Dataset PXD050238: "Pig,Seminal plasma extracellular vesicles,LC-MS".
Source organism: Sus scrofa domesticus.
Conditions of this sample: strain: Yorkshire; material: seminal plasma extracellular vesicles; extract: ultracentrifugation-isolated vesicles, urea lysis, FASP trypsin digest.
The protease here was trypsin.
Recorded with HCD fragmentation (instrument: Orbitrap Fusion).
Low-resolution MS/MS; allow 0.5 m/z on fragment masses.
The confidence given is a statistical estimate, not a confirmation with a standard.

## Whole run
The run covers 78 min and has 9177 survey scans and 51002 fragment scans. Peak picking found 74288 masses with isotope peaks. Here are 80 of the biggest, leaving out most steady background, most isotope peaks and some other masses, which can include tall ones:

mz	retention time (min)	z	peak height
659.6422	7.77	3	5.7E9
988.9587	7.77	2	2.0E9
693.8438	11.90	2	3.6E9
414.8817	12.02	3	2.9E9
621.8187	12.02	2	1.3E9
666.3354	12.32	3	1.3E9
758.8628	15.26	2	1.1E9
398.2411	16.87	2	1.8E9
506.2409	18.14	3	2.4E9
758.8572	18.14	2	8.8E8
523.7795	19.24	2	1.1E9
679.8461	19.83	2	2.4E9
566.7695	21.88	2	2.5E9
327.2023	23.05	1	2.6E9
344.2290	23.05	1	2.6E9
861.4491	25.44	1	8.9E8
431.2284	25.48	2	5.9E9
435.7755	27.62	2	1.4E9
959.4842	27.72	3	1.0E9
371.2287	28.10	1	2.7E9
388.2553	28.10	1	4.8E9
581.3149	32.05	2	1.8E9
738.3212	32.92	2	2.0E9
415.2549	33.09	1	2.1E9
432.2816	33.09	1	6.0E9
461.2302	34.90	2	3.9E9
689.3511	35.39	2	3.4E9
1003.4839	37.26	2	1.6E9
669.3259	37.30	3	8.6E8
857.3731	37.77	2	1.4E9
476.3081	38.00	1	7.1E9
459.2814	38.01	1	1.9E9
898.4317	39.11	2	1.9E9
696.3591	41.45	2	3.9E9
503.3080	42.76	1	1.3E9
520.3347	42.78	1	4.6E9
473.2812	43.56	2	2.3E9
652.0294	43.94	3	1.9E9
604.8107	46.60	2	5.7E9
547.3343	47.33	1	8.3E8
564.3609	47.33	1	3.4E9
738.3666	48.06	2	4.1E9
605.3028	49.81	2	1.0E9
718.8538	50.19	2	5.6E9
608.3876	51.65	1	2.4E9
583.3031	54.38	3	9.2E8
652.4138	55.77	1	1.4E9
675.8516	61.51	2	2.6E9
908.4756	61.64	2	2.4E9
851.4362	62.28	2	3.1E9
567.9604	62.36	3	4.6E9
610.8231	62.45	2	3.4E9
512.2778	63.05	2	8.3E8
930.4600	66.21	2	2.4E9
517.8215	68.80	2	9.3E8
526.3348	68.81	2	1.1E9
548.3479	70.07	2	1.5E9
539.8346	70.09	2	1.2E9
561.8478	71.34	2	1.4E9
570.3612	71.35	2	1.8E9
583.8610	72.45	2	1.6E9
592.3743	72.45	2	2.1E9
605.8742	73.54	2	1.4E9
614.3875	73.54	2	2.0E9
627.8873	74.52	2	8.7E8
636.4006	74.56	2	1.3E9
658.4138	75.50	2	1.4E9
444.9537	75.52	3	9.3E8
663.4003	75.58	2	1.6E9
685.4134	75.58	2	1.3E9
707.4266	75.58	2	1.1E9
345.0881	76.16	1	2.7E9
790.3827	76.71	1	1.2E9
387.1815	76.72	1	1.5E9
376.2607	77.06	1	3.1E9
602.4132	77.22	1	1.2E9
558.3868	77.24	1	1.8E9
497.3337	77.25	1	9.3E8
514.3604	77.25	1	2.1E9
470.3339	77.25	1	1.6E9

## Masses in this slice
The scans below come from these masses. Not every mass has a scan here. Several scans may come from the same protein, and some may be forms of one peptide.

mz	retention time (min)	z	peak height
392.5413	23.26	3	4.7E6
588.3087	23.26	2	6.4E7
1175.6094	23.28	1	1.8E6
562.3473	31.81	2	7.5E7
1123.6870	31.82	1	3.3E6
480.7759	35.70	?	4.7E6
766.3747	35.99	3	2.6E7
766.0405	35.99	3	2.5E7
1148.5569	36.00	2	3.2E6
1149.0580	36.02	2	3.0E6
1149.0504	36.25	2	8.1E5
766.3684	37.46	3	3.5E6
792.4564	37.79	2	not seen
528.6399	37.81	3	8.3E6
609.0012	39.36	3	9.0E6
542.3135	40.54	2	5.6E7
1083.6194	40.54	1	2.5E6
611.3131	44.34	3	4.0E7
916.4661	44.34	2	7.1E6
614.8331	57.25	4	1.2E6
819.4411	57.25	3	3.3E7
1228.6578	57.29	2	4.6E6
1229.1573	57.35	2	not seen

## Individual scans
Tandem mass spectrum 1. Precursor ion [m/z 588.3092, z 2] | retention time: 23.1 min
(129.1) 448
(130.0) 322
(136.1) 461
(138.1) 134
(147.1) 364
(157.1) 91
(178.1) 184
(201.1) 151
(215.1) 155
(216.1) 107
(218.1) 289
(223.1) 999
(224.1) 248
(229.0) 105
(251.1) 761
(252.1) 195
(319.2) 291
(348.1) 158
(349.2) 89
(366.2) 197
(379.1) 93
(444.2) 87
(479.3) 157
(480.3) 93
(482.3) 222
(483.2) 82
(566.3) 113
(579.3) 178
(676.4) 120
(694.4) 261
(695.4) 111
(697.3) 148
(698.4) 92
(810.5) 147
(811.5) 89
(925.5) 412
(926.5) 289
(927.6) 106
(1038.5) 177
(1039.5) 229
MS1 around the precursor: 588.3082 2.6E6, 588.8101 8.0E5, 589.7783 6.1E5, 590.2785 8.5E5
Ion assignments: 147.1 is y(1), 218.1 is y(2), 319.2 is y(3), 482.3 is y(4), 697.3 is y(6), 810.5 is y(7), 925.5 is y(8), 1038.5 is y(9), 251.1 is b(2), 366.2 is b(3), 479.3 is b(4), 566.3 is b(5), 694.4 is b(6), 129.1 is y(1)-H2O, 201.1 is y(2)-NH3, 348.1 is b(3)-H2O, 676.4 is b(6)-H2O, 223.1 is a(2), 579.3 is precursor-H2O(2+), 136.1 is imm Y, 483.2 is y(4)+i, 695.4 is b(6)+i, 811.5 is y(7)+i, 926.5 is y(8)+i
Possible peptides: {"HLDISQYTAK": "very high"}
From: Prominin 2 (A0A8D1F4C8)

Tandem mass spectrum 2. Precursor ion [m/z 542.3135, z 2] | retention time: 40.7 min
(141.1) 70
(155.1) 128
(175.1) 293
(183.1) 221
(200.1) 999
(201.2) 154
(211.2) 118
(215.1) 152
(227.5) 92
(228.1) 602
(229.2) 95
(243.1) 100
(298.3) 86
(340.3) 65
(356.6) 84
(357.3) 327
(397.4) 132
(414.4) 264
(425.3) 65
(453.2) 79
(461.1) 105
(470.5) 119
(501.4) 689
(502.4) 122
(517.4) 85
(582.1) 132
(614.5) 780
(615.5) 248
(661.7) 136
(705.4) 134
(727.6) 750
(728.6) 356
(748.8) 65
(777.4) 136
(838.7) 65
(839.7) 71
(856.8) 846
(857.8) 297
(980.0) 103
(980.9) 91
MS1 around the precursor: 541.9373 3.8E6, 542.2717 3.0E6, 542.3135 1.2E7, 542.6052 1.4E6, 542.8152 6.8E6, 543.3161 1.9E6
Ion assignments: 414.4 is y(4), 501.4 is y(5), 614.5 is y(6), 727.6 is y(7), 856.8 is y(8), 228.1 is b(2), 357.3 is b(3), 470.5 is b(4), 397.4 is y(4)-NH3, 839.7 is y(8)-NH3, 211.2 is b(2)-NH3, 340.3 is b(3)-NH3, 453.2 is b(4)-NH3, 200.1 is a(2), 502.4 is y(5)+i, 615.5 is y(6)+i, 728.6 is y(7)+i, 857.8 is y(8)+i
Possible peptides: {"NLELLSPAAR": "very high"}
From: Prominin 2 (A0A8D1F4C8)

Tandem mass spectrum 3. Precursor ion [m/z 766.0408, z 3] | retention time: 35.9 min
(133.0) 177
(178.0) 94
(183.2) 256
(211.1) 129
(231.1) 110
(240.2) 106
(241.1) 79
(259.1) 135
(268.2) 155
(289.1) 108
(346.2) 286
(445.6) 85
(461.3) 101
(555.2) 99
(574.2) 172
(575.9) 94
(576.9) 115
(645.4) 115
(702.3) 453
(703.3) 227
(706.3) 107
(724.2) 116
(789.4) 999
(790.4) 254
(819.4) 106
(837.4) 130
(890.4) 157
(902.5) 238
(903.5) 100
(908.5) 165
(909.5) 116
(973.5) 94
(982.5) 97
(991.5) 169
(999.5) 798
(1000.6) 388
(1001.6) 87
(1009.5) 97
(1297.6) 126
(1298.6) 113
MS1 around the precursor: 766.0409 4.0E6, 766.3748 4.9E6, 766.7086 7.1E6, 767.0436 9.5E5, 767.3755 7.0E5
Ion assignments: 346.2 is y(3), 461.3 is y(4), 574.2 is y(5), 645.4 is y(6), 702.3 is y(7), 789.4 is y(8), 902.5 is y(9), 999.5 is y(10), 259.1 is b(2), 724.2 is b(6), 837.4 is b(7), 908.5 is b(8), 1009.5 is b(9), 1297.6 is b(11), 982.5 is y(10)-NH3, 706.3 is b(6)-H2O, 819.4 is b(7)-H2O, 890.4 is b(8)-H2O, 991.5 is b(9)-H2O, 231.1 is a(2) or y(4)(2+), 703.3 is y(7)+i, 790.4 is y(8)+i, 903.5 is y(9)+i, 909.5 is b(8)+i, 1000.6 is y(10)+i, 1298.6 is b(11)+i
Possible peptides: {"EEVTQHIATC[+57.0215]QPLSGALDNGR": "very high"}
From: Prominin 2 (A0A8D1F4C8)

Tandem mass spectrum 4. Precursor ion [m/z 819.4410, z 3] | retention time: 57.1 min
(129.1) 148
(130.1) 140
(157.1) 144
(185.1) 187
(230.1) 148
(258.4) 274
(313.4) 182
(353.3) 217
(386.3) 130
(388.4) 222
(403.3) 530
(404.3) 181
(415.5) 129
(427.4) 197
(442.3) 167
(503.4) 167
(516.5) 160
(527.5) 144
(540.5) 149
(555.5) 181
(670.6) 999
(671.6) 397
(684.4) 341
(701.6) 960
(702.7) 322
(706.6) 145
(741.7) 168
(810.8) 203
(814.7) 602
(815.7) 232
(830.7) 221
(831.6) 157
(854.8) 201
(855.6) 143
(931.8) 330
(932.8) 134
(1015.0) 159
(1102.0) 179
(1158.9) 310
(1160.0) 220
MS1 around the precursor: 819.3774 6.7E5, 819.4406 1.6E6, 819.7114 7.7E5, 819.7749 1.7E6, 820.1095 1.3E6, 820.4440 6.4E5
Ion assignments: 388.4 is y(3), 516.5 is y(4), 701.6 is y(6), 814.7 is y(7), 1015.0 is y(9), 1102.0 is y(10), 1158.9 is y(11), 313.4 is b(3), 442.3 is b(4), 555.5 is b(5), 684.4 is b(6), 741.7 is b(7), 854.8 is b(8), 258.4 is y(2)-NH3, 527.5 is a(5), 702.7 is y(6)+i, 815.7 is y(7)+i, 855.6 is b(8)+i, 1160.0 is y(11)+i
Possible peptides: {"LAQELEGLSQTQGSSLLGQQLQK": "very high"}
From: Prominin 2 (A0A8D1F4C8)

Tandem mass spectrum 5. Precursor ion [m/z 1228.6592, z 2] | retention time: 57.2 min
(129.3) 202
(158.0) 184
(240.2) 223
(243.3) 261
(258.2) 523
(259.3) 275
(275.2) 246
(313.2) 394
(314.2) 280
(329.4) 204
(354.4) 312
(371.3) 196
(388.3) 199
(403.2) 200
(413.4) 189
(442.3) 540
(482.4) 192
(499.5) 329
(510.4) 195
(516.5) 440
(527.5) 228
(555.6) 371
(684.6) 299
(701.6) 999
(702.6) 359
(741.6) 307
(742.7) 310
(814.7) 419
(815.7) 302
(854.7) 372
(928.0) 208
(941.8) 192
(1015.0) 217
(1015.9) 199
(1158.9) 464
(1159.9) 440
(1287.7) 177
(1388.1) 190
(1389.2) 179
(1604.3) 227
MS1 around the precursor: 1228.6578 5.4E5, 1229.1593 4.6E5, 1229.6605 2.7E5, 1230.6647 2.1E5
The same neutral mass as scan 4, in a different charge state and at about the same time. The peaks in common include scan 4's b(7), b(8), y(3), y(4), y(6), y(7), y(9) and y(11).
Ion assignments: 275.2 is y(2), 388.3 is y(3), 516.5 is y(4), 701.6 is y(6), 814.7 is y(7), 928.0 is y(8), 1015.0 is y(9), 1158.9 is y(11), 1388.1 is y(13), 313.2 is b(3), 442.3 is b(4), 555.6 is b(5), 684.6 is b(6), 741.6 is b(7), 854.7 is b(8), 941.8 is b(9), 129.3 is y(1)-H2O, 499.5 is y(4)-NH3, 527.5 is a(5), 702.6 is y(6)+i, 1389.2 is y(13)+i
Possible peptides: {"LAQELEGLSQTQGSSLLGQQLQK": "very high"}
From: Prominin 2 (A0A8D1F4C8)

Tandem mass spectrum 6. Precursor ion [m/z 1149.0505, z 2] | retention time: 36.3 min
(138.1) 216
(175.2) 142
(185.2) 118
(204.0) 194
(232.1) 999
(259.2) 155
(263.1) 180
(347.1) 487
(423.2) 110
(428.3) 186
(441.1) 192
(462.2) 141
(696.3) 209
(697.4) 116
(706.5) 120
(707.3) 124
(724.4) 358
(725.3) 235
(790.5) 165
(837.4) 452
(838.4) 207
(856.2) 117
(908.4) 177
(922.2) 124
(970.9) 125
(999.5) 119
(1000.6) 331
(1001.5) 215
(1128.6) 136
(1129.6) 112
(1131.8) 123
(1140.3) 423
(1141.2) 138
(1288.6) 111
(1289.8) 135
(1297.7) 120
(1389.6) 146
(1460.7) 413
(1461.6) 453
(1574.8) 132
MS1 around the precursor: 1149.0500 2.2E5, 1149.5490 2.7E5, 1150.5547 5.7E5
Compared with scan 3, the neutral mass is about 0.99 Da heavier. Recurring here: that scan's b(2), b(6), b(7), b(8) and b(11).
Ion assignments: 175.2 is y(1), 232.1 is y(2), 347.1 is y(3), 462.2 is y(4), 790.5 is y(8), 1000.6 is y(10), 1128.6 is y(11), 1288.6 is y(12), 1389.6 is y(13), 1460.7 is y(14), 856.2 is y(16)(2+), 259.2 is b(2), 724.4 is b(6), 837.4 is b(7), 908.4 is b(8), 1297.7 is b(11), 441.1 is b(4)-H2O, 706.5 is b(6)-H2O, 707.3 is b(6)-NH3, 696.3 is a(6), 1140.3 is precursor-H2O(2+), 838.4 is b(7)+i, 1001.5 is y(10)+i, 1129.6 is y(11)+i, 1461.6 is y(14)+i
Possible peptides: {"EEVTQHIATC[+57.0215]QPLSGALDN[+0.9840]GR": "very high"}
From: Prominin 2 (A0A8D1F4C8)

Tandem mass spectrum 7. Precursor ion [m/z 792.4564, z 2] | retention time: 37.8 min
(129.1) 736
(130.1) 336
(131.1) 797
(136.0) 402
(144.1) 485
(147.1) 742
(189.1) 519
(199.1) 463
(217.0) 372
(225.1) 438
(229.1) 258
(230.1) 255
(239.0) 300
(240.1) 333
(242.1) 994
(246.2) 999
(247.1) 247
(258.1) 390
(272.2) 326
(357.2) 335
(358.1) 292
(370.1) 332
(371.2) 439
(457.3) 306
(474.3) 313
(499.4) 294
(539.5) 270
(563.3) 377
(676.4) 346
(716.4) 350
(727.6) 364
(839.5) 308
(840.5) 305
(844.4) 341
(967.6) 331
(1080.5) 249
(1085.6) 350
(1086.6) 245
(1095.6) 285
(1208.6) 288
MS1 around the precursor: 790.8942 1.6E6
Ion assignments: 147.1 is y(1), 246.2 is y(2), 474.3 is y(4), 716.4 is y(6), 844.4 is y(7), 1085.6 is y(9), 242.1 is b(2), 370.1 is b(3), 499.4 is b(4), 129.1 is y(1)-H2O, 229.1 is y(2)-NH3, 225.1 is b(2)-NH3, 1086.6 is y(9)+i
Possible peptides: {"LQQELQKLEVEVK": "very high"}
From: Prominin 2 (A0A8D1F4C8)

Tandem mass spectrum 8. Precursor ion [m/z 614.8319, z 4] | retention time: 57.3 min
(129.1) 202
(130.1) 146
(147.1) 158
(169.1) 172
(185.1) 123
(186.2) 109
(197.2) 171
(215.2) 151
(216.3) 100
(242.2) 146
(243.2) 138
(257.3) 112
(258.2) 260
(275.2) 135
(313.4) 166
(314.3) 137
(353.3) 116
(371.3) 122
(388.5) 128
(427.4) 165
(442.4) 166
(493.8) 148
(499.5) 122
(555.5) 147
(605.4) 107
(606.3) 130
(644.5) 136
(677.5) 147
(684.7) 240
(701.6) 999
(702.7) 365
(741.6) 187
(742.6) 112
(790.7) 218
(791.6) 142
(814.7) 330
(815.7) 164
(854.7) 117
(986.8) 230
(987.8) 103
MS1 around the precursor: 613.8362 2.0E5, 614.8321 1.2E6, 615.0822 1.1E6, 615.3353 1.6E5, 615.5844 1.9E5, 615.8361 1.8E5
The same neutral mass as scan 4, in a different charge state and at about the same time. Shared peaks include scan 4's b(3), b(4), b(5), b(7), b(8), y(3), y(6) and y(7).
Ion assignments: 388.5 is y(3), 644.5 is y(5), 701.6 is y(6), 814.7 is y(7), 313.4 is b(3), 442.4 is b(4), 555.5 is b(5), 741.6 is b(7), 854.7 is b(8), 499.5 is y(4)-NH3, 702.7 is y(6)+i, 742.6 is b(7)+i, 815.7 is y(7)+i
Possible peptides: {"LAQELEGLSQTQGSSLLGQQLQK": "very high"}
From: Prominin 2 (A0A8D1F4C8)

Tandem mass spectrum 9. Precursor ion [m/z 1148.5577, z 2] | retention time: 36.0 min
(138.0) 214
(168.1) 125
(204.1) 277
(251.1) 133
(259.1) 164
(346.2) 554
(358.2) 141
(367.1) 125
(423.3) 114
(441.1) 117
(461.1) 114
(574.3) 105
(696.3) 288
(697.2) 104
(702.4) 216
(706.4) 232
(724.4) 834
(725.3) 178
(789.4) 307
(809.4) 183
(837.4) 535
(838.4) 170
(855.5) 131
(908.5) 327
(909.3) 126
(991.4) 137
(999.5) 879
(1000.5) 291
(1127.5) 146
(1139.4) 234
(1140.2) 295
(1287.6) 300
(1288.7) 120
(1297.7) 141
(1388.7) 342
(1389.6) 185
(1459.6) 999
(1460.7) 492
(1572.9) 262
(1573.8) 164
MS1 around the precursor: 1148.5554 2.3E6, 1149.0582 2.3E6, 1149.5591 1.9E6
Same neutral mass as scan 3, in a different charge state and at about the same time. The peaks in common include that scan's b(8), b(11), y(3), y(4), y(5), y(7), y(8) and y(10).
Ion assignments: 346.2 is y(3), 461.1 is y(4), 574.3 is y(5), 702.4 is y(7), 789.4 is y(8), 999.5 is y(10), 1127.5 is y(11), 1287.6 is y(12), 1388.7 is y(13), 1459.6 is y(14), 1572.9 is y(15), 855.5 is y(16)(2+), 259.1 is b(2), 358.2 is b(3), 724.4 is b(6), 837.4 is b(7), 908.5 is b(8), 1297.7 is b(11), 441.1 is b(4)-H2O, 706.4 is b(6)-H2O, 991.4 is b(9)-H2O, 696.3 is a(6), 809.4 is a(7), 1139.4 is precursor-H2O(2+), 725.3 is b(6)+i, 838.4 is b(7)+i, 909.3 is b(8)+i, 1000.5 is y(10)+i, 1288.7 is y(12)+i, 1389.6 is y(13)+i, 1460.7 is y(14)+i, 1573.8 is y(15)+i
Possible peptides: {"EEVTQHIATC[+57.0215]QPLSGALDNGR": "very high"}
From: Prominin 2 (A0A8D1F4C8)

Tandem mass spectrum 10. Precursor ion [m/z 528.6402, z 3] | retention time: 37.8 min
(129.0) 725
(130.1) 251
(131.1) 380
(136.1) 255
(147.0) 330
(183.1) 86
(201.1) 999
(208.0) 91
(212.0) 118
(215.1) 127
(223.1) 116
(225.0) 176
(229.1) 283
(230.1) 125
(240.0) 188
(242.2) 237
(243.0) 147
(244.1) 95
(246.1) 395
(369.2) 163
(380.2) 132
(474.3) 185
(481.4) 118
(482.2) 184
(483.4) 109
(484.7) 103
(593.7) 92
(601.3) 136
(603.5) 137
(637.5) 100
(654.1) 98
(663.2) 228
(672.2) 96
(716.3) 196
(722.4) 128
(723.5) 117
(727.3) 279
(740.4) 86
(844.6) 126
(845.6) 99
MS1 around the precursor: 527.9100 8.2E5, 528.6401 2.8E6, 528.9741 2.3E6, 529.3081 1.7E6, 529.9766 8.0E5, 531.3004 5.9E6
The same neutral mass as scan 7, at another charge and at about the same time. Recurring here: scan 7's b(2), y(1), y(2), y(4), y(6) and y(7).
Ion assignments: 147.0 is y(1), 246.1 is y(2), 474.3 is y(4), 603.5 is y(5), 716.3 is y(6), 844.6 is y(7), 672.2 is y(11)(2+), 242.2 is b(2), 740.4 is b(6), 129.0 is y(1)-H2O, 225.0 is b(2)-NH3, 722.4 is b(6)-H2O, 482.2 is b(4)-NH3 or b(8)-H2O(2+)
Possible peptides: {"LQQELQKLEVEVK": "very high"}
From: Prominin 2 (A0A8D1F4C8)

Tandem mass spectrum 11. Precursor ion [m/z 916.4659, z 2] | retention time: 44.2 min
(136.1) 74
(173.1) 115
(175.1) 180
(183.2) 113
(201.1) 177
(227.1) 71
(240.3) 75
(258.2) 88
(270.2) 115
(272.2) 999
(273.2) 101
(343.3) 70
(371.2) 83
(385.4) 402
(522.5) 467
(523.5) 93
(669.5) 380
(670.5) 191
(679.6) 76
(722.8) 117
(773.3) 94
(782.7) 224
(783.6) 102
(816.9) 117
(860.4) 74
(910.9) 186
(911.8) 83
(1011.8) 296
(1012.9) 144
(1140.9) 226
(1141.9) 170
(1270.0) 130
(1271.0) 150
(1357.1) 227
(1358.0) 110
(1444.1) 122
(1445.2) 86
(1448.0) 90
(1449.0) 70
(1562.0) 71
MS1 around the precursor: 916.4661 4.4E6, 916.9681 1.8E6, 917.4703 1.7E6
Ion assignments: 175.1 is y(1), 272.2 is y(2), 385.4 is y(3), 522.5 is y(4), 669.5 is y(5), 782.7 is y(6), 910.9 is y(7), 1011.8 is y(8), 1140.9 is y(9), 1270.0 is y(10), 1357.1 is y(11), 1444.1 is y(12), 722.8 is y(12)(2+), 773.3 is y(13)(2+), 816.9 is y(14)(2+), 860.4 is y(15)(2+), 201.1 is b(2), 1448.0 is b(13), 183.2 is b(2)-H2O, 270.2 is b(3)-H2O, 371.2 is b(4)-H2O, 523.5 is y(4)+i, 670.5 is y(5)+i, 783.6 is y(6)+i, 911.8 is y(7)+i, 1012.9 is y(8)+i, 1141.9 is y(9)+i, 1358.0 is y(11)+i, 1445.2 is y(12)+i, 1449.0 is b(13)+i
Possible peptides: {"LSSTSSEETQLFHIPR": "very high"}
From: Prominin 2 (A0A8D1F4C8)

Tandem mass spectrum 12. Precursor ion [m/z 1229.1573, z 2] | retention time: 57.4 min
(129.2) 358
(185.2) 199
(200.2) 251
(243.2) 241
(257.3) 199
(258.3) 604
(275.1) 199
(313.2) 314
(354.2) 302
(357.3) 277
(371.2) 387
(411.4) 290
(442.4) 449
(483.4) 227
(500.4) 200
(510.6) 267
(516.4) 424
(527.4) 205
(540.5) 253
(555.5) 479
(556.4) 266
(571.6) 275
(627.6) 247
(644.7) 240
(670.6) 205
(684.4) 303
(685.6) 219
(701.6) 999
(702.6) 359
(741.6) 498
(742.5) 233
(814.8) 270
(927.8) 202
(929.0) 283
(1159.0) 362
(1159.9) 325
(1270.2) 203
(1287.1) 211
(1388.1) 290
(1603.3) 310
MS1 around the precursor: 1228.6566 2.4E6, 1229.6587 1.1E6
Ion assignments: 275.1 is y(2), 516.4 is y(4), 644.7 is y(5), 701.6 is y(6), 814.8 is y(7), 927.8 is y(8), 1159.0 is y(11), 1287.1 is y(12), 1388.1 is y(13), 1603.3 is y(15), 185.2 is b(2), 313.2 is b(3), 442.4 is b(4), 555.5 is b(5), 684.4 is b(6), 741.6 is b(7), 257.3 is y(2)-H2O, 627.6 is y(5)-NH3, 527.4 is a(5), 702.6 is y(6)+i, 742.5 is b(7)+i, 1159.9 is y(11)+i
Possible peptides: {"LAQELEGLSQTQGSSLLGQQLQK isolated at M+1": "very high"}
From: Prominin 2 (A0A8D1F4C8)

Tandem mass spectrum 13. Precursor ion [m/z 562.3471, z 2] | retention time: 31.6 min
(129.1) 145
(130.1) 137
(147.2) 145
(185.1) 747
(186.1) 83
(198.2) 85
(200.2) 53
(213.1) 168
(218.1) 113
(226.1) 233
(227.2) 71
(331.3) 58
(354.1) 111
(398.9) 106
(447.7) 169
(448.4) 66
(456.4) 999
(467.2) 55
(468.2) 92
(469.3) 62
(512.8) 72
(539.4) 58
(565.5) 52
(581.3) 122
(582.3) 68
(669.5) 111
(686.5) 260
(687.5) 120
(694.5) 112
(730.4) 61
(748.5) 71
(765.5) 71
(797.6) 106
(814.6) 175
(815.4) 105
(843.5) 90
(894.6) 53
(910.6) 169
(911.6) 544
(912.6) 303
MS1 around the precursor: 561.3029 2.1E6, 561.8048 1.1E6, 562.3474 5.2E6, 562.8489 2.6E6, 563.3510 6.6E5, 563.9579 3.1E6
Ion assignments: 147.2 is y(1), 218.1 is y(2), 331.3 is y(3), 686.5 is y(6), 814.6 is y(7), 911.6 is y(8), 456.4 is y(8)(2+), 512.8 is y(9)(2+), 213.1 is b(2), 129.1 is y(1)-H2O, 200.2 is y(2)-H2O, 797.6 is y(7)-NH3, 894.6 is y(8)-NH3, 185.1 is a(2), 765.5 is a(7), 687.5 is y(6)+i, 815.4 is y(7)+i, 912.6 is y(8)+i
Possible peptides: {"VLPQQNLLAK": "very high"}
From: Prominin 2 (A0A8D1F4C8)

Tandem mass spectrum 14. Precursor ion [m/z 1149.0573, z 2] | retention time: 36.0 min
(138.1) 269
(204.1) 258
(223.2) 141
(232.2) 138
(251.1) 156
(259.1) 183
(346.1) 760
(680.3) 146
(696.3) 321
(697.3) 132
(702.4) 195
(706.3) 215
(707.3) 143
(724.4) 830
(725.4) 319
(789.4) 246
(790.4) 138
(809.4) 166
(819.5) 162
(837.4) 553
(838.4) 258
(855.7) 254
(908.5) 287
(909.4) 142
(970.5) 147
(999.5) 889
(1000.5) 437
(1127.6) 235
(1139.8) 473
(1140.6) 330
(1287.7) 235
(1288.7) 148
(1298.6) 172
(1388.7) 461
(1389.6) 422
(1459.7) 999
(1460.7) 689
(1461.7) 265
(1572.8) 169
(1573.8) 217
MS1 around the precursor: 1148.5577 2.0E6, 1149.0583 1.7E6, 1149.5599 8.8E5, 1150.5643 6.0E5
Ion assignments: 232.2 is y(2), 346.1 is y(3), 702.4 is y(7), 789.4 is y(8), 999.5 is y(10), 1127.6 is y(11), 1287.7 is y(12), 1388.7 is y(13), 1459.7 is y(14), 1572.8 is y(15), 855.7 is y(16)(2+), 259.1 is b(2), 724.4 is b(6), 837.4 is b(7), 908.5 is b(8), 706.3 is b(6)-H2O, 819.5 is b(7)-H2O, 696.3 is a(6), 809.4 is a(7), 1139.8 is precursor-H2O(2+), 725.4 is b(6)+i, 790.4 is y(8)+i, 838.4 is b(7)+i, 909.4 is b(8)+i, 1000.5 is y(10)+i, 1288.7 is y(12)+i, 1389.6 is y(13)+i, 1460.7 is y(14)+i
Possible peptides: {"EEVTQHIATC[+57.0215]QPLSGALDNGR isolated at M+1": "very high"}
From: Prominin 2 (A0A8D1F4C8)

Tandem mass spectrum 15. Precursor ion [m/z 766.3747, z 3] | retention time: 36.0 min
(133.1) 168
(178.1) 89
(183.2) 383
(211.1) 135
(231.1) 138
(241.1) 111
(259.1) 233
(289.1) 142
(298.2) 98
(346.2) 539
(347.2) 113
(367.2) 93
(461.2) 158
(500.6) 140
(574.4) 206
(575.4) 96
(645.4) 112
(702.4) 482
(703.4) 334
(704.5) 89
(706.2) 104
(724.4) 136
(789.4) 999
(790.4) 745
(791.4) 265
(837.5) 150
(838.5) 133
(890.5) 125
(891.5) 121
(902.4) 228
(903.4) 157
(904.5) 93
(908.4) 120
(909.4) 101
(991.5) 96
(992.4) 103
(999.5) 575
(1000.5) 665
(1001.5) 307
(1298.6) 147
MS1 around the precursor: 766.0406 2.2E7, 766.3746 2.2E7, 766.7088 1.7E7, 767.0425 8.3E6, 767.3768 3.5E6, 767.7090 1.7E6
Ion assignments: 346.2 is y(3), 461.2 is y(4), 574.4 is y(5), 645.4 is y(6), 702.4 is y(7), 789.4 is y(8), 902.4 is y(9), 999.5 is y(10), 500.6 is y(10)(2+), 259.1 is b(2), 724.4 is b(6), 837.5 is b(7), 908.4 is b(8), 241.1 is b(2)-H2O, 706.2 is b(6)-H2O, 890.5 is b(8)-H2O, 991.5 is b(9)-H2O, 992.4 is b(9)-NH3, 231.1 is a(2) or y(4)(2+), 575.4 is y(5)+i, 903.4 is y(9)+i
Possible peptides: {"EEVTQHIATC[+57.0215]QPLSGALDNGR isolated at M+1": "very high"}
From: Prominin 2 (A0A8D1F4C8)

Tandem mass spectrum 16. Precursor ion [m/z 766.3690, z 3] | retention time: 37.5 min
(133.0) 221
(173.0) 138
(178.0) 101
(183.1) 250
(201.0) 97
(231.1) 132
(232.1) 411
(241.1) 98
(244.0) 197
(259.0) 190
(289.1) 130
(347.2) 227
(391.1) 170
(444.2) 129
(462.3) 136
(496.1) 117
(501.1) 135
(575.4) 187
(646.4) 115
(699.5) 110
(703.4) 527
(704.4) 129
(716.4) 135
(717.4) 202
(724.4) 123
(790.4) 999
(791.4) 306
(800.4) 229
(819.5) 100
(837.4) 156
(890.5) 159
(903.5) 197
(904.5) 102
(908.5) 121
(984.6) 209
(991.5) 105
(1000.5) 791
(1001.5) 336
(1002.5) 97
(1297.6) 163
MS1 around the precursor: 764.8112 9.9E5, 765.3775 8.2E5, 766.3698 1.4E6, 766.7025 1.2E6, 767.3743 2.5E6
The same neutral mass as scan 6, at another charge. Shared peaks include scan 6's b(7), b(8), b(11), y(2), y(3), y(4), y(8) and y(10).
Ion assignments: 232.1 is y(2), 347.2 is y(3), 462.3 is y(4), 575.4 is y(5), 646.4 is y(6), 703.4 is y(7), 790.4 is y(8), 903.5 is y(9), 1000.5 is y(10), 501.1 is y(10)(2+), 259.0 is b(2), 724.4 is b(6), 837.4 is b(7), 908.5 is b(8), 1297.6 is b(11), 444.2 is y(4)-H2O, 241.1 is b(2)-H2O, 819.5 is b(7)-H2O, 890.5 is b(8)-H2O, 991.5 is b(9)-H2O, 231.1 is a(2), 704.4 is y(7)+i, 791.4 is y(8)+i, 904.5 is y(9)+i, 1001.5 is y(10)+i
Possible peptides: {"EEVTQHIATC[+57.0215]QPLSGALDN[+0.9840]GR": "very high"}
From: Prominin 2 (A0A8D1F4C8)

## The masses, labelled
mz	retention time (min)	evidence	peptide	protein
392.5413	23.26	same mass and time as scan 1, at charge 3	HLDISQYTAK	Prominin 2 (A0A8D1F4C8)
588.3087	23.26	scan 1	HLDISQYTAK	Prominin 2 (A0A8D1F4C8)
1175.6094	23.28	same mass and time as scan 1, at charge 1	HLDISQYTAK	Prominin 2 (A0A8D1F4C8)
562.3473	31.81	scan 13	VLPQQNLLAK	Prominin 2 (A0A8D1F4C8)
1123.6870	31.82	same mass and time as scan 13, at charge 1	VLPQQNLLAK	Prominin 2 (A0A8D1F4C8)
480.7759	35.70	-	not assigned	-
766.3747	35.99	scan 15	EEVTQHIATC[+57.0215]QPLSGALDNGR isolated at M+1	Prominin 2 (A0A8D1F4C8)
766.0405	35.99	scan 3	EEVTQHIATC[+57.0215]QPLSGALDNGR	Prominin 2 (A0A8D1F4C8)
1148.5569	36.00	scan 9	EEVTQHIATC[+57.0215]QPLSGALDNGR	Prominin 2 (A0A8D1F4C8)
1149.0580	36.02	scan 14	EEVTQHIATC[+57.0215]QPLSGALDNGR isolated at M+1	Prominin 2 (A0A8D1F4C8)
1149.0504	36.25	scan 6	EEVTQHIATC[+57.0215]QPLSGALDN[+0.9840]GR	Prominin 2 (A0A8D1F4C8)
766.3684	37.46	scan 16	EEVTQHIATC[+57.0215]QPLSGALDN[+0.9840]GR	Prominin 2 (A0A8D1F4C8)
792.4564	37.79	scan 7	LQQELQKLEVEVK	Prominin 2 (A0A8D1F4C8)
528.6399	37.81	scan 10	LQQELQKLEVEVK	Prominin 2 (A0A8D1F4C8)
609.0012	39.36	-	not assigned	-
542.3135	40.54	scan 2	NLELLSPAAR	Prominin 2 (A0A8D1F4C8)
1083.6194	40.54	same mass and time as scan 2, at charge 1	NLELLSPAAR	Prominin 2 (A0A8D1F4C8)
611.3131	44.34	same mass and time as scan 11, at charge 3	LSSTSSEETQLFHIPR	Prominin 2 (A0A8D1F4C8)
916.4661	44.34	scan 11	LSSTSSEETQLFHIPR	Prominin 2 (A0A8D1F4C8)
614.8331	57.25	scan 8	LAQELEGLSQTQGSSLLGQQLQK	Prominin 2 (A0A8D1F4C8)
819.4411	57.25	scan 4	LAQELEGLSQTQGSSLLGQQLQK	Prominin 2 (A0A8D1F4C8)
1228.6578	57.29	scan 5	LAQELEGLSQTQGSSLLGQQLQK	Prominin 2 (A0A8D1F4C8)
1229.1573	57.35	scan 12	LAQELEGLSQTQGSSLLGQQLQK isolated at M+1	Prominin 2 (A0A8D1F4C8)

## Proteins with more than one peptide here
- Scans 1, 2, 3, 4, 5, 6, 7, 8, 9, 10, 11, 12, 13, 14, 15 and 16: 7 peptides of Prominin 2 (A0A8D1F4C8). These scans cover residues 572-604, 639-661, 674-683, 748-768 and 814-829 of its 835 residues.